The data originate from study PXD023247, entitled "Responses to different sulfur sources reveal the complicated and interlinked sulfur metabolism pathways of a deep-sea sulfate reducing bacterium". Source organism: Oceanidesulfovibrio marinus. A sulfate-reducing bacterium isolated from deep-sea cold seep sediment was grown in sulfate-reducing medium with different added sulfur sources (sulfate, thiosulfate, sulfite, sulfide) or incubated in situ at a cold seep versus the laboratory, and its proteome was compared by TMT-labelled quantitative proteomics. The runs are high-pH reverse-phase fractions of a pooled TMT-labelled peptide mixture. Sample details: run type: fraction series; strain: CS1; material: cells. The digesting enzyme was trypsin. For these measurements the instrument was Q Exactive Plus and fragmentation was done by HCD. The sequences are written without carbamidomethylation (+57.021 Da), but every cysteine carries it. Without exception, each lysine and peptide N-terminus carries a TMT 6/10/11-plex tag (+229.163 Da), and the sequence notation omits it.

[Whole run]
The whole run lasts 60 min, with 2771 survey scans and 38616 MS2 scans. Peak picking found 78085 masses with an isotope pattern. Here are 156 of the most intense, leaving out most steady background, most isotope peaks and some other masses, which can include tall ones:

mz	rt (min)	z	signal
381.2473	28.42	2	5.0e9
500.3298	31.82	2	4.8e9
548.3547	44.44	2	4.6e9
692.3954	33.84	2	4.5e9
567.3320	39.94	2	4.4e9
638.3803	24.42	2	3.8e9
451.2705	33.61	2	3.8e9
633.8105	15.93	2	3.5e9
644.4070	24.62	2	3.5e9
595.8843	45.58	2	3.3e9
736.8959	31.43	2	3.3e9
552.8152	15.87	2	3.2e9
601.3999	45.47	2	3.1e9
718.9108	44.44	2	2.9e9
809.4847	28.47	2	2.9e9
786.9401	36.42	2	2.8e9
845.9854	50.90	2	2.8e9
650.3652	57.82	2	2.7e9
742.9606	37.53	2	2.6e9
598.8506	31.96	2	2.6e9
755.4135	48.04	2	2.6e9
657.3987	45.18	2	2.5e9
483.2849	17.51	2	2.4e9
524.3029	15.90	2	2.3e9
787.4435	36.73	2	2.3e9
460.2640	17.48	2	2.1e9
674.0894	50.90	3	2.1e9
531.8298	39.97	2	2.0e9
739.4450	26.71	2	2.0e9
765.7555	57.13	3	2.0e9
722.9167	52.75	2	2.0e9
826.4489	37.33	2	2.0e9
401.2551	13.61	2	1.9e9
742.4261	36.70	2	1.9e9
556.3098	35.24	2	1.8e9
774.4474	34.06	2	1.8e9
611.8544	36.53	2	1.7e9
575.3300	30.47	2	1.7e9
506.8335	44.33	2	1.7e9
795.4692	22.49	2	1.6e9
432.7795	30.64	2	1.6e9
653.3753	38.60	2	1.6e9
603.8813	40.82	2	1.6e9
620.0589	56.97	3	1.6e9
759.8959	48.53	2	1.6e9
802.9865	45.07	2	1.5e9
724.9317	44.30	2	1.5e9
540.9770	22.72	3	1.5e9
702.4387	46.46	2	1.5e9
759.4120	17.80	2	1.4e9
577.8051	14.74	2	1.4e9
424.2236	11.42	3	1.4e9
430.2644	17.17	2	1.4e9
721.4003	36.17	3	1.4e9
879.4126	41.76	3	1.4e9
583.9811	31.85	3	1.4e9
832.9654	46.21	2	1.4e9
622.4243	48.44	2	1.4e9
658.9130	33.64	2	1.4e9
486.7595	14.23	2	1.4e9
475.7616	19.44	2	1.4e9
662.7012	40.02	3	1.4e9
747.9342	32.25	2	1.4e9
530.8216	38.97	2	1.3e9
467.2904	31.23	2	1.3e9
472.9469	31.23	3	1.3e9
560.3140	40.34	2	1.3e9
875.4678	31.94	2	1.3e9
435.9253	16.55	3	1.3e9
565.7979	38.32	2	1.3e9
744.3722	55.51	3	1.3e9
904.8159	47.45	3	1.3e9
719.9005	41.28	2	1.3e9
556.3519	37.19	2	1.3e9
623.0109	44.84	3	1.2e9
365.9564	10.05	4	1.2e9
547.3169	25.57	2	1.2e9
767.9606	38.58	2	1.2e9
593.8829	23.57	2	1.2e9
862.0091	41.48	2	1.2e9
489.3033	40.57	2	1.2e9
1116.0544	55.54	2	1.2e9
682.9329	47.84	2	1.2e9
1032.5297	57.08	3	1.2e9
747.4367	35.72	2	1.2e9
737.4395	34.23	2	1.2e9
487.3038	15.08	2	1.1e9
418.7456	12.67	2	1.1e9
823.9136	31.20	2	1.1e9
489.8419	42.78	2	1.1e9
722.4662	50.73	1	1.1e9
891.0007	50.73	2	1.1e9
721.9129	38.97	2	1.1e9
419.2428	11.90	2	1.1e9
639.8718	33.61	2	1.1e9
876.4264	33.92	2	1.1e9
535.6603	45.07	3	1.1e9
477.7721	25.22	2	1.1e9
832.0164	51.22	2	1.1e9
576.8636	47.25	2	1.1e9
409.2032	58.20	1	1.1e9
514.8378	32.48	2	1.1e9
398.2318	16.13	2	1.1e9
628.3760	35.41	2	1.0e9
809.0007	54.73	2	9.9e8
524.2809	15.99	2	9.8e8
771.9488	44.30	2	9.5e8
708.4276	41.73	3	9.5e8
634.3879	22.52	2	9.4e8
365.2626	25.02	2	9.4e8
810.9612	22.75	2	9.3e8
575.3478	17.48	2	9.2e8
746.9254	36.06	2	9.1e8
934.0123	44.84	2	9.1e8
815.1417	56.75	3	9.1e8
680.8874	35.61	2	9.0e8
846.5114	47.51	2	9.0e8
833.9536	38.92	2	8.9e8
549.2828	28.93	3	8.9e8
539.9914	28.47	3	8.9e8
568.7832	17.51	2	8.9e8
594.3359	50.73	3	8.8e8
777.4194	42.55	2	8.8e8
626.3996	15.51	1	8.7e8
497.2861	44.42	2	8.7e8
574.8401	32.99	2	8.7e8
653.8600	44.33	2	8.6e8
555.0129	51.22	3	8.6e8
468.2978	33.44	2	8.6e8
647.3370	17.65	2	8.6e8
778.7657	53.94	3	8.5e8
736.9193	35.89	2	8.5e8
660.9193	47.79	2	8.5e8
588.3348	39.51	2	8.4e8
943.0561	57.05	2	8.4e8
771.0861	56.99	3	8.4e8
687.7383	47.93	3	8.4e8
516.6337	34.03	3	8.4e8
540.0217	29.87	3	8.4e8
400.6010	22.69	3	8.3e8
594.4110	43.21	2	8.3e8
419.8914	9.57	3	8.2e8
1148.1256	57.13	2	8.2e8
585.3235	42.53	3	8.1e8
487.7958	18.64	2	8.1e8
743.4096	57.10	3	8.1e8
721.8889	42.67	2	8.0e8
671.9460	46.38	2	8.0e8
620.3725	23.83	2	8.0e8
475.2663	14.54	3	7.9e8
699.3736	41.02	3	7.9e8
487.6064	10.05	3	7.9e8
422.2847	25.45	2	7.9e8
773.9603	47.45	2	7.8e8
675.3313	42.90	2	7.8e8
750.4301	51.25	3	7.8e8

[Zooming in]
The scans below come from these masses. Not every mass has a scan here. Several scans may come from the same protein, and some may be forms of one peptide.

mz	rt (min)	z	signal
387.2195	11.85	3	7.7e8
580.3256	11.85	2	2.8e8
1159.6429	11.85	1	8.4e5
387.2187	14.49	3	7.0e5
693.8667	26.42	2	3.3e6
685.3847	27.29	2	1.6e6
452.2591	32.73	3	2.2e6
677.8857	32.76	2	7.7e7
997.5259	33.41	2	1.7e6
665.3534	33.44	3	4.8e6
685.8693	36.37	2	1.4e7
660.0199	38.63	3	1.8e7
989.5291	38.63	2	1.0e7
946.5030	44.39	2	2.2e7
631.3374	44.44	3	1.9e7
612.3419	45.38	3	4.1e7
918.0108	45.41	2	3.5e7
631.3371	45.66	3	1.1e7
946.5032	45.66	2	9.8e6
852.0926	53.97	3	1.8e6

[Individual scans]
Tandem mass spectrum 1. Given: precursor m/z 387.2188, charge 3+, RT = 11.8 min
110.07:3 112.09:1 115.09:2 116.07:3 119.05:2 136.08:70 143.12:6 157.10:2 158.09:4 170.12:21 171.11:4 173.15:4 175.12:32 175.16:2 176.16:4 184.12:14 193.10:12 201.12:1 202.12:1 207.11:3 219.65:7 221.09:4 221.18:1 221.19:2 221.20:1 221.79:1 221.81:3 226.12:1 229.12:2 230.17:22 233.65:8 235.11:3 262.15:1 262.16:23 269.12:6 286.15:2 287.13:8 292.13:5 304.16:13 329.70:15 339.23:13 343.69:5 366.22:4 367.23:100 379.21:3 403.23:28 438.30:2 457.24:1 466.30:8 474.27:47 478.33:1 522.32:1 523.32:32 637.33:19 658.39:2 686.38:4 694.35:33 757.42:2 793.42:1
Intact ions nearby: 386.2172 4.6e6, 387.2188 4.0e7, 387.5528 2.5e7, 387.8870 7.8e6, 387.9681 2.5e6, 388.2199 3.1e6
Marked peaks: y_1 +R (175.12), y_2 +E (304.16), y_3 +V (403.23), y_3^2 (202.12), y_4 +A (474.27), y_5 +Y (637.33), y_6 +G (694.35), y_7 +V (793.42), b_1 +H (367.23), b_1^2 (184.12), b_2 +V (466.30), b_2^2 (233.65), b_3 +G (523.32), b_3^2 (262.16), b_4 +Y (686.38), b_4^2 (343.69), b_5 +A (757.42), b_5^2 (379.21), y_1-NH3 (158.09), y_2-H2O (286.15), y_2-NH3 (287.13), y_4-NH3 (457.24), a_1 (339.23), a_2 (438.30), a_4 (658.39), internal-AV-CO (143.12), internal-VG (157.10), internal-AV (171.11), internal-GY-CO (193.10), internal-VE-CO (201.12), internal-YA-CO (207.11), internal-GY (221.09), internal-VE (229.12), internal-YA (235.11), internal-GYA (292.13), immonium H (110.07), immonium R-NH3 (112.09), immonium Y (136.08), cleaved tag (230.17)
Top candidate: HVGYAVER, 0.99
Source protein: WD40 repeat domain-containing protein (DQK91_09075, A0A6P1ZGB4)

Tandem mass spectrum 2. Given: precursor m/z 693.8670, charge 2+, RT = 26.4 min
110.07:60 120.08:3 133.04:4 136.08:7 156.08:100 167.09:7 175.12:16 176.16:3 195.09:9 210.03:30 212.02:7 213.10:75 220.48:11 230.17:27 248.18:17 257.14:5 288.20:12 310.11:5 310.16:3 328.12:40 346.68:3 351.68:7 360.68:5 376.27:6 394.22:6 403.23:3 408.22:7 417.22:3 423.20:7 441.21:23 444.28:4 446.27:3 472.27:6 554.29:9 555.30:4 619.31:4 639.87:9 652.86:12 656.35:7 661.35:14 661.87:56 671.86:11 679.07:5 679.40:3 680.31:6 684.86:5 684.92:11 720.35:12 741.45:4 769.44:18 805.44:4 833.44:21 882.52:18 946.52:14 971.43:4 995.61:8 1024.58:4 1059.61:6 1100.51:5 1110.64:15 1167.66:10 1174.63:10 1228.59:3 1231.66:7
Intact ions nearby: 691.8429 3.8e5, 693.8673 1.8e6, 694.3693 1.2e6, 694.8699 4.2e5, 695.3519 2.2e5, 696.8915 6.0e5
Marked peaks: y_1 +H (156.08), y_2 +G (213.10), y_3 +D (328.12), y_4 +L (441.21), y_5 +I (554.29), b_3 +GGQ (472.27), b_4 +M[Oxidation] (619.31), b_5 +T (720.35), b_6 +I (833.44), b_7 +I (946.52), b_8 +L (1059.61), b_9 +D (1174.63), b_10 +G (1231.66), y_2-H2O (195.09), y_3-H2O (310.11), y_4-H2O (423.20), b_5-CH4SO (656.35), b_6-CH4SO (769.44), b_7-CH4SO (882.52), b_8-CH4SO (995.61), b_9-CH4SO (1110.64), b_10-CH4SO (1167.66), a_3 (444.28), a_6 (805.44), p-CH4SO^2 (661.87), p-H2O^2 (684.86), immonium H (110.07), cleaved tag (230.17)
Top candidate: GGQM[Oxidation]TIILDGH, 0.99
Source protein: WD40 repeat domain-containing protein (DQK91_09075, A0A6P1ZGB4)

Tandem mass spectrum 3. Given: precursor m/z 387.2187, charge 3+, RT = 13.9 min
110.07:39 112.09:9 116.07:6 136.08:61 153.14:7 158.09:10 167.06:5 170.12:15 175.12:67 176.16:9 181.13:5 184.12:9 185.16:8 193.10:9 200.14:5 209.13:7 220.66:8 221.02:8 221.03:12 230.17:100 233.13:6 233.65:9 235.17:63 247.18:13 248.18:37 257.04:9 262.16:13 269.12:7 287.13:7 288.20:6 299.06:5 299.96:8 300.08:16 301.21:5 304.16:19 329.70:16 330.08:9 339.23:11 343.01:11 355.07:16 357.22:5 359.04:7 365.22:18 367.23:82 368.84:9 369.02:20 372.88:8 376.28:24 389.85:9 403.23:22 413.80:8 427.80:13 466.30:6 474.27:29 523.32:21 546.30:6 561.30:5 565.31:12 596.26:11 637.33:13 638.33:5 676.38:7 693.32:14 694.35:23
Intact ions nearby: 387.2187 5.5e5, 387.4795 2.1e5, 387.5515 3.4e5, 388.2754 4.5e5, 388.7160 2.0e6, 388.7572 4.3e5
The same precursor as scan 1, but 2 min later. Recurring here: that scan's b_3, b_3^2, y_1, y_2, y_3, y_4, y_5 and y_6.
Marked peaks: y_1 +R (175.12), y_2 +E (304.16), y_3 +V (403.23), y_4 +A (474.27), y_5 +Y (637.33), y_6 +G (694.35), b_1 +H (367.23), b_1^2 (184.12), b_2 +V (466.30), b_2^2 (233.65), b_3 +G (523.32), b_3^2 (262.16), y_1-NH3 (158.09), y_2-NH3 (287.13), a_1 (339.23), immonium H (110.07), immonium R-NH3 (112.09), immonium Y (136.08), cleaved tag (230.17)
Top candidate: HVGYAVER, 0.99
Source protein: WD40 repeat domain-containing protein (DQK91_09075, A0A6P1ZGB4)

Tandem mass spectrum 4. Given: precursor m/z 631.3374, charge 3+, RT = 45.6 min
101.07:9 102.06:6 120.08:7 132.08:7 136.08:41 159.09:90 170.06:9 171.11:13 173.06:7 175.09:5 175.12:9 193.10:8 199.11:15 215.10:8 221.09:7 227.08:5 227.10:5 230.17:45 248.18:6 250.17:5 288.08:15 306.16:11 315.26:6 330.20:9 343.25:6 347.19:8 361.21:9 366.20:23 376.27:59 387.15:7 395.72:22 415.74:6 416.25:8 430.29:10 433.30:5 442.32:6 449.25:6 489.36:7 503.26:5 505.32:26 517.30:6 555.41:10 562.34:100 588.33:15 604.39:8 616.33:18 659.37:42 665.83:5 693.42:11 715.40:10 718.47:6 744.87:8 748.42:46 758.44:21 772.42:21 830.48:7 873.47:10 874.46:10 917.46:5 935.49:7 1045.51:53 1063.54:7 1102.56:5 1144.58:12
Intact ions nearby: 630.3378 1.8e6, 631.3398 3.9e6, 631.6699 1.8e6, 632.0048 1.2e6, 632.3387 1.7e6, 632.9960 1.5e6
Marked peaks: y_1 +K (376.27), y_2 +E (505.32), y_3 +G (562.34), y_4 +W (748.42), b_1 +W (416.25), b_2 +T (517.30), b_3 +A (588.33), b_4 +A (659.37), b_5 +V (758.44), b_6 +N[Deamidated] (873.47), b_8 +GD (1045.51), b_9 +V (1144.58), y_4-NH3^2 (366.20), internal-AV (171.11), internal-N[Deamidated]G (173.06), internal-VN[Deamidated] (215.10), internal-N[Deamidated]GD (288.08), internal-VN[Deamidated]GD (387.15), immonium E (102.06), immonium W (159.09), cleaved tag (230.17)
Top candidate: WTAAVN[Deamidated]GDVWGEK, 0.99
Source protein: WD40 repeat domain-containing protein (DQK91_09075, A0A6P1ZGB4)

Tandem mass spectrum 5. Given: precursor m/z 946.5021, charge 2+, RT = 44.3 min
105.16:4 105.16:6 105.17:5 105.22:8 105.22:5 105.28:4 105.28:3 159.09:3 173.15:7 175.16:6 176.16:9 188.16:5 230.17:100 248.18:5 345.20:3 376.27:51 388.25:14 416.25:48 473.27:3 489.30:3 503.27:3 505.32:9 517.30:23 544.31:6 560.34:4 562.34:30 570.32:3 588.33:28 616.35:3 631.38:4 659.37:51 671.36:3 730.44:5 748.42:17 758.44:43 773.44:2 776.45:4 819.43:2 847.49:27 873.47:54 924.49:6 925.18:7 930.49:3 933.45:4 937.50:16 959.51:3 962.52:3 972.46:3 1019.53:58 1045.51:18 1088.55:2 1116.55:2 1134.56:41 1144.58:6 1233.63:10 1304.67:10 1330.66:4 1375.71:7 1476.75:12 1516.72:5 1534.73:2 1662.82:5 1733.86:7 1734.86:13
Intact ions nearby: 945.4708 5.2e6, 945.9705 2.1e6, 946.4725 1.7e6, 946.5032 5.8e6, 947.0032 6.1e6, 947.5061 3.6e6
Same neutral mass as scan 4, at another charge. The peaks in common include that scan's b_5, b_6, b_8, b_9, y_1, y_2, y_3 and y_4.
Marked peaks: y_1 +K (376.27), y_2 +E (505.32), y_3 +G (562.34), y_4 +W (748.42), y_5 +V (847.49), y_6 +D (962.52), y_7 +G (1019.53), y_8 +N[Deamidated] (1134.56), y_9 +V (1233.63), y_10 +A (1304.67), y_11 +A (1375.71), y_12 +T (1476.75), b_1 +W (416.25), b_2 +T (517.30), b_3 +A (588.33), b_4 +A (659.37), b_5 +V (758.44), b_6 +N[Deamidated] (873.47), b_7 +G (930.49), b_8 +D (1045.51), b_9 +V (1144.58), b_10 +W (1330.66), b_12 +GE (1516.72), y_8-H2O (1116.55), b_3-H2O (570.32), a_1 (388.25), a_2 (489.30), a_3 (560.34), a_4 (631.38), a_5 (730.44), p-H2O^2 (937.50), immonium W (159.09), cleaved tag (230.17)
Top candidate: WTAAVN[Deamidated]GDVWGEK, 0.99
Source protein: WD40 repeat domain-containing protein (DQK91_09075, A0A6P1ZGB4)

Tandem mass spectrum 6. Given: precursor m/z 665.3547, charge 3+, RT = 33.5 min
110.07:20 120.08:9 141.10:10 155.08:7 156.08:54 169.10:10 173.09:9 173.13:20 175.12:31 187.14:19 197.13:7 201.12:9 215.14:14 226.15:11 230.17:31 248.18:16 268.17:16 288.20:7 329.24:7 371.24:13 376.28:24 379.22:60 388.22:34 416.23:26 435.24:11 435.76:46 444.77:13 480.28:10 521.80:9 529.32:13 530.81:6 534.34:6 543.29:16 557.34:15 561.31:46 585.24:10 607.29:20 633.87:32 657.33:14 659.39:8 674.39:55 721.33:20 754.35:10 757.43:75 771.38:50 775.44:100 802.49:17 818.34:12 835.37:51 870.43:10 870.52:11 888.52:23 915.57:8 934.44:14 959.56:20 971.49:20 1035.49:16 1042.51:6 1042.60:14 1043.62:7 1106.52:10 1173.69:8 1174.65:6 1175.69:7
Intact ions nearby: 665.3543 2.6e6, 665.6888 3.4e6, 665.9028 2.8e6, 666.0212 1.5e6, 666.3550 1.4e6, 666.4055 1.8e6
Marked peaks: y_1 +R (175.12), y_2 +I (288.20), y_3 +M[Oxidation] (435.24), y_5 +GD (607.29), y_6 +N (721.33), y_7 +N (835.37), y_8 +V (934.44), y_9 +T (1035.49), y_10 +A (1106.52), b_3 +ETT (561.31), b_4 +I (674.39), b_5 +T (775.44), b_6 +I (888.52), b_7 +A (959.56), y_3-CH4SO (371.24), y_5-CH4SO (543.29), y_6-CH4SO (657.33), y_7-CH4SO (771.38), y_7-NH3 (818.34), y_9-CH4SO (971.49), b_5-H2O (757.43), b_8-H2O (1042.60), internal-AT-H2O (155.08), internal-AT (173.09), internal-TV-CO (173.13), internal-TI-CO (187.14), internal-TI-H2O (197.13), internal-TV (201.12), internal-TI (215.14), cleaved tag (230.17)
Top candidate: ETTITIATVNNGDM[Oxidation]IR, 0.99
Source protein: Sugar ABC transporter substrate-binding protein (E8L03_11650, A0ABX6NKW4)

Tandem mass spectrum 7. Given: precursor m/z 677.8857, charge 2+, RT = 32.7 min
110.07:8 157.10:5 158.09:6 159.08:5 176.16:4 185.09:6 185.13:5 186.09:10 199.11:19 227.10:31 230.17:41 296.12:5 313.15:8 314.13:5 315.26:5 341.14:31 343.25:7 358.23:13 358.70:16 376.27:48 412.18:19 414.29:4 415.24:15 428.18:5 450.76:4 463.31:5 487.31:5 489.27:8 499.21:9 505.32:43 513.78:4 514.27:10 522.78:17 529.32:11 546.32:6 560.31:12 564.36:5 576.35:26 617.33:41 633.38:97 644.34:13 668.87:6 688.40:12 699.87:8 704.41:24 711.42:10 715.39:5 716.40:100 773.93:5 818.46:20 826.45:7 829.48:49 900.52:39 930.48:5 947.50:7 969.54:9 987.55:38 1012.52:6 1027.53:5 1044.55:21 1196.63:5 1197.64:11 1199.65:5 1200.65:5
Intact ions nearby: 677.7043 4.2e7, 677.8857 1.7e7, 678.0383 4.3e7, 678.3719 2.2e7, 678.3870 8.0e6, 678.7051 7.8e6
Marked peaks: y_1 +K (376.27), y_2 +S (463.31), y_3 +T (564.36), y_4 +F (711.42), y_5 +D (826.45), y_7 +AD (1012.52), b_1 +L (343.25), b_2 +A (414.29), b_3 +D (529.32), b_4 +D (644.34), a_1 (315.26), p-H2O^2 (668.87), cleaved tag (230.17)
Top candidate: LADDFTSK, 0.90
Source protein: Sugar ABC transporter substrate-binding protein (E8L03_11650, A0ABX6NKW4)
Likely also present: QMAGVLASPENAGAEK (3+, m/z 677.70): b_2 (489.27), y_2 (505.32), b_3 (560.31), y_3 (576.35), b_4 (617.33), y_4 (633.38), y_5 (704.41), b_5 (716.40), y_6 (818.46), b_6 (829.48), b_7 (900.52), y_7 (947.50), b_8 (987.55), y_8 (1044.55)

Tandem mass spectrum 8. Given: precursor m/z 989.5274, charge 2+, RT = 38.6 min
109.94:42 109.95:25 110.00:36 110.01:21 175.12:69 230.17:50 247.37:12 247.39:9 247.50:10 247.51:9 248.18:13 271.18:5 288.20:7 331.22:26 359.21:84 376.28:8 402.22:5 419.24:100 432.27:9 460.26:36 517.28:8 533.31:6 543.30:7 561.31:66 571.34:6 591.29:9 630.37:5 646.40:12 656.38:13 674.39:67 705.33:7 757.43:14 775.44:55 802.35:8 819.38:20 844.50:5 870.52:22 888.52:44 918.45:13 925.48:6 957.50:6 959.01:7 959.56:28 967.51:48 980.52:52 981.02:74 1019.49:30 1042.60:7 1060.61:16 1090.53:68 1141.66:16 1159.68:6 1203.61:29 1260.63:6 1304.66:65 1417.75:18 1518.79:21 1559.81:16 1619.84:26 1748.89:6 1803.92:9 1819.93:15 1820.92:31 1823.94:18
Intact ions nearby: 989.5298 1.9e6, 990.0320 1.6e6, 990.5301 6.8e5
Compared with scan 6, this peptide measures about 16.00 Da lighter. The peaks in common include scan 6's b_3, b_4, b_5, b_6, b_7, y_1 and y_2. Shifted by that mass: that scan's y_3 to 419.24, y_5 to 591.29, y_6 to 705.33, y_7 to 819.38, y_8 to 918.45.
Marked peaks: y_1 +R (175.12), y_2 +I (288.20), y_3 +M (419.24), y_5 +GD (591.29), y_6 +N (705.33), y_7 +N (819.38), y_8 +V (918.45), y_9 +T (1019.49), y_10 +A (1090.53), y_11 +I (1203.61), y_12 +T (1304.66), y_13 +I (1417.75), y_14 +T (1518.79), y_15 +T (1619.84), b_1 +E (359.21), b_2 +T (460.26), b_3 +T (561.31), b_4 +I (674.39), b_5 +T (775.44), b_6 +I (888.52), b_7 +A (959.56), b_8 +T (1060.61), b_9 +V (1159.68), b_13 (1559.81), b_15 +MI (1803.92), y_2-NH3 (271.18), y_3-NH3 (402.22), y_7-NH3 (802.35), b_3-H2O (543.30), b_4-H2O (656.38), b_5-H2O (757.43), b_6-H2O (870.52), b_8-H2O (1042.60), b_9-H2O (1141.66), a_1 (331.22), a_2 (432.27), a_3 (533.31), a_4 (646.40), p-H2O^2 (980.52), p-NH3^2 (981.02), cleaved tag (230.17)
Top candidate: ETTITIATVNNGDMIR, 0.99
Source protein: Sugar ABC transporter substrate-binding protein (E8L03_11650, A0ABX6NKW4)

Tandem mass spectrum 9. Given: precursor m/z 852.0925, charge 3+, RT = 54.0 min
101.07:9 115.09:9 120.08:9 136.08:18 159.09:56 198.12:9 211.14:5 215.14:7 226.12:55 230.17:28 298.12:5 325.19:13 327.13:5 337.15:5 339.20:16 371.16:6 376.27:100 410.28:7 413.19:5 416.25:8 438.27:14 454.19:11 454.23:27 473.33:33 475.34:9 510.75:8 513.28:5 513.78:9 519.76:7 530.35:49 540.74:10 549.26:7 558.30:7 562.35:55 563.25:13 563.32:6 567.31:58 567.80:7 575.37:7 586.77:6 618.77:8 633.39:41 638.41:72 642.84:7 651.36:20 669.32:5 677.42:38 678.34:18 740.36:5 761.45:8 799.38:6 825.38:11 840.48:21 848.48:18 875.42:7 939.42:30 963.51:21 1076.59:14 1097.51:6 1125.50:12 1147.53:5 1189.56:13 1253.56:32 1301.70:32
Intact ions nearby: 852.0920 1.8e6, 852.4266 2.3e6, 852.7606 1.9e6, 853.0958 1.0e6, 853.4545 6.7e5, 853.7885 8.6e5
Marked peaks: y_1 +K (376.27), y_2 +W (562.35), y_3 +A (633.39), y_4 +Q (761.45), y_5 +S (848.48), y_6 +D (963.51), y_7 +L (1076.59), y_9 +PQ (1301.70), y_9^2 (651.36), b_1 +W (416.25), b_2 +F (563.32), b_3 +D (678.34), b_4 +M[Oxidation] (825.38), b_5 +N (939.42), b_6 +W (1125.50), b_7 +Q (1253.56), y_9-NH3^2 (642.84), b_5-CH4SO (875.42), b_7-CH4SO (1189.56), a_6 (1097.51), internal-QP-CO (198.12), internal-QP (226.12), internal-PQL (339.20), internal-PQLD (454.23), internal-PQLDSQ (669.32), immonium Q (101.07), immonium F (120.08), immonium W (159.09), cleaved tag (230.17)
Top candidate: WFDM[Oxidation]NWQPQLDSQAWK, 0.99
Source protein: Sugar ABC transporter substrate-binding protein (E8L03_11650, A0ABX6NKW4)

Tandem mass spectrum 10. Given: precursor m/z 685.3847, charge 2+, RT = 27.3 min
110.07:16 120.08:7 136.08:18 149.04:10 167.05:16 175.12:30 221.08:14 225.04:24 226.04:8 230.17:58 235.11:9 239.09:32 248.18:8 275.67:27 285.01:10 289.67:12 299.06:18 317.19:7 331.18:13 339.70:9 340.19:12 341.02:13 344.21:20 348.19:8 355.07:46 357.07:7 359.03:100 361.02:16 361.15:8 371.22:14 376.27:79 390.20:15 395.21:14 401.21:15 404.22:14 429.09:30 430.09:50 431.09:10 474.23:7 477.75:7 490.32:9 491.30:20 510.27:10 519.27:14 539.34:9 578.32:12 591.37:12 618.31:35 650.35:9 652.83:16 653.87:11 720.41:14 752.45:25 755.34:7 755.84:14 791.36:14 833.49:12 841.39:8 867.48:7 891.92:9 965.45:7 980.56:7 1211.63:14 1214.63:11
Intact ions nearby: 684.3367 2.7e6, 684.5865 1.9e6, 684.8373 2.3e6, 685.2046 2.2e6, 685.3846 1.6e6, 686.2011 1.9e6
Marked peaks: y_1 +K (376.27), y_2 +Y (539.34), y_5 +GGV (752.45), y_6 +D (867.48), y_7 +L (980.56), b_1 +C (390.20), b_3 +LD (618.31), immonium Y (136.08), cleaved tag (230.17)
Top candidate: CLDGGVYK, 0.99
Source protein: WD40 repeat domain-containing protein (DQK91_09075, A0A6P1ZGB4)

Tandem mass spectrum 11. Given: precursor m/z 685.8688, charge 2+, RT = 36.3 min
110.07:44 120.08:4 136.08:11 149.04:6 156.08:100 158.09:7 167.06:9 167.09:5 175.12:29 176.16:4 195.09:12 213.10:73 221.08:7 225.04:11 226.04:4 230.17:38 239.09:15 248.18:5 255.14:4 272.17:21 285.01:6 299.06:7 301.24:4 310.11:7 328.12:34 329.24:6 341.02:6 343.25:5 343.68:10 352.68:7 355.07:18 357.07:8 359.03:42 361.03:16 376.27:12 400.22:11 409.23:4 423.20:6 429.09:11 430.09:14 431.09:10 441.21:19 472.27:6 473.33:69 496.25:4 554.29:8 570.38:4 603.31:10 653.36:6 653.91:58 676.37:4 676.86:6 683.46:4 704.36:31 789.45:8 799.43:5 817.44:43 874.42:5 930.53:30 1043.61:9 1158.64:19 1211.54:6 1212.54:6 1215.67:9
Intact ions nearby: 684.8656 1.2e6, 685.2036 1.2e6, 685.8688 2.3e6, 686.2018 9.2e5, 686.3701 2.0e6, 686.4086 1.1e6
Against scan 2, the neutral mass is about 16.00 Da lighter. Shared peaks include scan 2's b_3, y_1, y_2, y_3, y_4 and y_5. Moved by the same mass: scan 2's b_4 to 603.31, b_5 to 704.36, b_6 to 817.44, b_7 to 930.53, b_8 to 1043.61.
Marked peaks: y_1 +H (156.08), y_2 +G (213.10), y_3 +D (328.12), y_4 +L (441.21), y_5 +I (554.29), b_3 +GGQ (472.27), b_4 +M (603.31), b_5 +T (704.36), b_6 +I (817.44), b_7 +I (930.53), b_8 +L (1043.61), b_9 +D (1158.64), y_2-H2O (195.09), y_3-H2O (310.11), y_4-H2O (423.20), b_6-H2O (799.43), a_5 (676.37), a_6 (789.45), p-H2O^2 (676.86), immonium H (110.07), cleaved tag (230.17)
Top candidate: GGQMTIILDGH, 0.99
Source protein: WD40 repeat domain-containing protein (DQK91_09075, A0A6P1ZGB4)

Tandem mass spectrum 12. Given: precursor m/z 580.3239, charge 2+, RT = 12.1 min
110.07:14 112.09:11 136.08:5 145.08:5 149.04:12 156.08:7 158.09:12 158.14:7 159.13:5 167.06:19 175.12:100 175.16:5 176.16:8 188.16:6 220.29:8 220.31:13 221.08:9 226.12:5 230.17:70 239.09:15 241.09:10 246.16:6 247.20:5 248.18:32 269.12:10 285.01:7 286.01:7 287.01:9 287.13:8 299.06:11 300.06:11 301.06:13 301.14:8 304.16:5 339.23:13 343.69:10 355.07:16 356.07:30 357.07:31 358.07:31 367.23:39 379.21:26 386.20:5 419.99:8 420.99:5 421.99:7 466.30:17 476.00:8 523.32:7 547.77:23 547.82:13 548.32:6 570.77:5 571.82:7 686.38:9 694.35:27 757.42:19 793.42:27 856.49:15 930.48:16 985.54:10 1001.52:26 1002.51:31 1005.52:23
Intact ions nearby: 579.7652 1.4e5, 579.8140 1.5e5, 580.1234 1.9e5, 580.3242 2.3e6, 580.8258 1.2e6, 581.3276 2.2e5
The same neutral mass as scan 3, in a different charge state, but 2 min earlier. Recurring here: scan 3's b_1, b_2, b_3, y_1, y_2 and y_6.
Marked peaks: y_1 +R (175.12), y_2 +E (304.16), y_6 (694.35), y_7 +V (793.42), b_1 +H (367.23), b_2 +V (466.30), b_3 +G (523.32), b_4 +Y (686.38), b_4^2 (343.69), b_5 +A (757.42), b_5^2 (379.21), b_6 +V (856.49), b_7 +E (985.54), y_1-NH3 (158.09), y_2-NH3 (287.13), y_3-NH3 (386.20), a_1 (339.23), p-NH3^2 (571.82), immonium H (110.07), immonium R-NH3 (112.09), immonium Y (136.08), cleaved tag (230.17)
Top candidate: HVGYAVER, 0.99
Source protein: WD40 repeat domain-containing protein (DQK91_09075, A0A6P1ZGB4)

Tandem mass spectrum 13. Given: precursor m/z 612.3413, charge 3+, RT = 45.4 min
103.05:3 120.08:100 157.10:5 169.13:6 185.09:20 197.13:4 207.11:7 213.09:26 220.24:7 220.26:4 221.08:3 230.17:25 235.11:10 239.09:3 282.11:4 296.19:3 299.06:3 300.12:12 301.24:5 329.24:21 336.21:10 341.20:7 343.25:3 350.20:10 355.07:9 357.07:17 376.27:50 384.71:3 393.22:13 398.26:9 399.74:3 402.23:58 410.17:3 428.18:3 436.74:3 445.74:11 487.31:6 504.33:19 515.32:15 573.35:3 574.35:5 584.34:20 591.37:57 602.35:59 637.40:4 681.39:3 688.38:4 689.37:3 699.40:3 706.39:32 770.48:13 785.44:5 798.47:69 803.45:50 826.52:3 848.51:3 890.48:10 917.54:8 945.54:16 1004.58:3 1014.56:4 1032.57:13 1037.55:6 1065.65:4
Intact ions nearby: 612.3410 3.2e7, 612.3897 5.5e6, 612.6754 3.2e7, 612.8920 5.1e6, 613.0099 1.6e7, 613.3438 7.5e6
Marked peaks: y_1 +K (376.27), y_2 +Q (504.33), y_3 +S (591.37), y_3^2 (296.19), y_4 +D (706.39), y_5 +P (803.45), y_5^2 (402.23), y_6 +S (890.48), y_6^2 (445.74), y_7 +F (1037.55), b_1 +V (329.24), b_2 +W (515.32), b_3 +S (602.35), b_4 +P (699.40), b_5 +V (798.47), b_6 +F (945.54), b_7 +S (1032.57), y_2-NH3 (487.31), y_3-H2O (573.35), y_4-H2O (688.38), y_4-NH3 (689.37), y_5-H2O (785.44), y_5-H2O^2 (393.22), y_6-H2O^2 (436.74), b_3-H2O (584.34), b_4-H2O (681.39), b_7-H2O (1014.56), a_1 (301.24), a_5 (770.48), a_6 (917.54), a_7 (1004.58), internal-SP-CO (157.10), internal-PV-CO (169.13), internal-SP (185.09), internal-PV (197.13), internal-FS-CO (207.11), internal-PD (213.09), internal-FS (235.11), internal-SPD-H2O (282.11), internal-SPD (300.12), internal-PDSQ (428.18), immonium F (120.08), cleaved tag (230.17)
Top candidate: VWSPVFSPDSQK, 0.99
Source protein: WD40 repeat domain-containing protein (DQK91_09075, A0A6P1ZGB4)

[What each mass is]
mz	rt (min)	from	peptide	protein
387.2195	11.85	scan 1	HVGYAVER	WD40 repeat domain-containing protein (A0A6P1ZGB4)
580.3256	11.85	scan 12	HVGYAVER	WD40 repeat domain-containing protein (A0A6P1ZGB4)
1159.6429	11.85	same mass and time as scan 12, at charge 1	HVGYAVER	WD40 repeat domain-containing protein (A0A6P1ZGB4)
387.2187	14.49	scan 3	HVGYAVER	WD40 repeat domain-containing protein (A0A6P1ZGB4)
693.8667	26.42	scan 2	GGQM[Oxidation]TIILDGH	WD40 repeat domain-containing protein (A0A6P1ZGB4)
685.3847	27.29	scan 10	CLDGGVYK	WD40 repeat domain-containing protein (A0A6P1ZGB4)
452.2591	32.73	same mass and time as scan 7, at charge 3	LADDFTSK	Sugar ABC transporter substrate-binding protein (A0ABX6NKW4)
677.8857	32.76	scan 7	LADDFTSK	Sugar ABC transporter substrate-binding protein (A0ABX6NKW4)
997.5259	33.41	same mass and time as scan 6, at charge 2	ETTITIATVNNGDM[Oxidation]IR	Sugar ABC transporter substrate-binding protein (A0ABX6NKW4)
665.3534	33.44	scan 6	ETTITIATVNNGDM[Oxidation]IR	Sugar ABC transporter substrate-binding protein (A0ABX6NKW4)
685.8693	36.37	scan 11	GGQMTIILDGH	WD40 repeat domain-containing protein (A0A6P1ZGB4)
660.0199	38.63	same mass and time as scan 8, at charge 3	ETTITIATVNNGDMIR	Sugar ABC transporter substrate-binding protein (A0ABX6NKW4)
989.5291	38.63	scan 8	ETTITIATVNNGDMIR	Sugar ABC transporter substrate-binding protein (A0ABX6NKW4)
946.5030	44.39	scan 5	WTAAVN[Deamidated]GDVWGEK	WD40 repeat domain-containing protein (A0A6P1ZGB4)
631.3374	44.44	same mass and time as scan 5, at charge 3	WTAAVN[Deamidated]GDVWGEK	WD40 repeat domain-containing protein (A0A6P1ZGB4)
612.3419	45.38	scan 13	VWSPVFSPDSQK	WD40 repeat domain-containing protein (A0A6P1ZGB4)
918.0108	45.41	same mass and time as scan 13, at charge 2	VWSPVFSPDSQK	WD40 repeat domain-containing protein (A0A6P1ZGB4)
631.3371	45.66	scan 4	WTAAVN[Deamidated]GDVWGEK	WD40 repeat domain-containing protein (A0A6P1ZGB4)
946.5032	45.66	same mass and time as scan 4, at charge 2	WTAAVN[Deamidated]GDVWGEK	WD40 repeat domain-containing protein (A0A6P1ZGB4)
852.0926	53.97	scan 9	WFDM[Oxidation]NWQPQLDSQAWK	Sugar ABC transporter substrate-binding protein (A0ABX6NKW4)

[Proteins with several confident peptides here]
- Scans 1, 2, 3, 4, 5, 10, 11, 12 and 13: 5 peptides of WD40 repeat domain-containing protein (DQK91_09075, A0A6P1ZGB4). These scans cover residues 297-309, 363-370, 372-382, 391-402 and 407-414 of its 423 residues.
- Scans 6, 7, 8 and 9: 3 peptides of Sugar ABC transporter substrate-binding protein (E8L03_11650, A0ABX6NKW4). These scans cover residues 12-27, 31-38 and 195-210 of its 426 residues.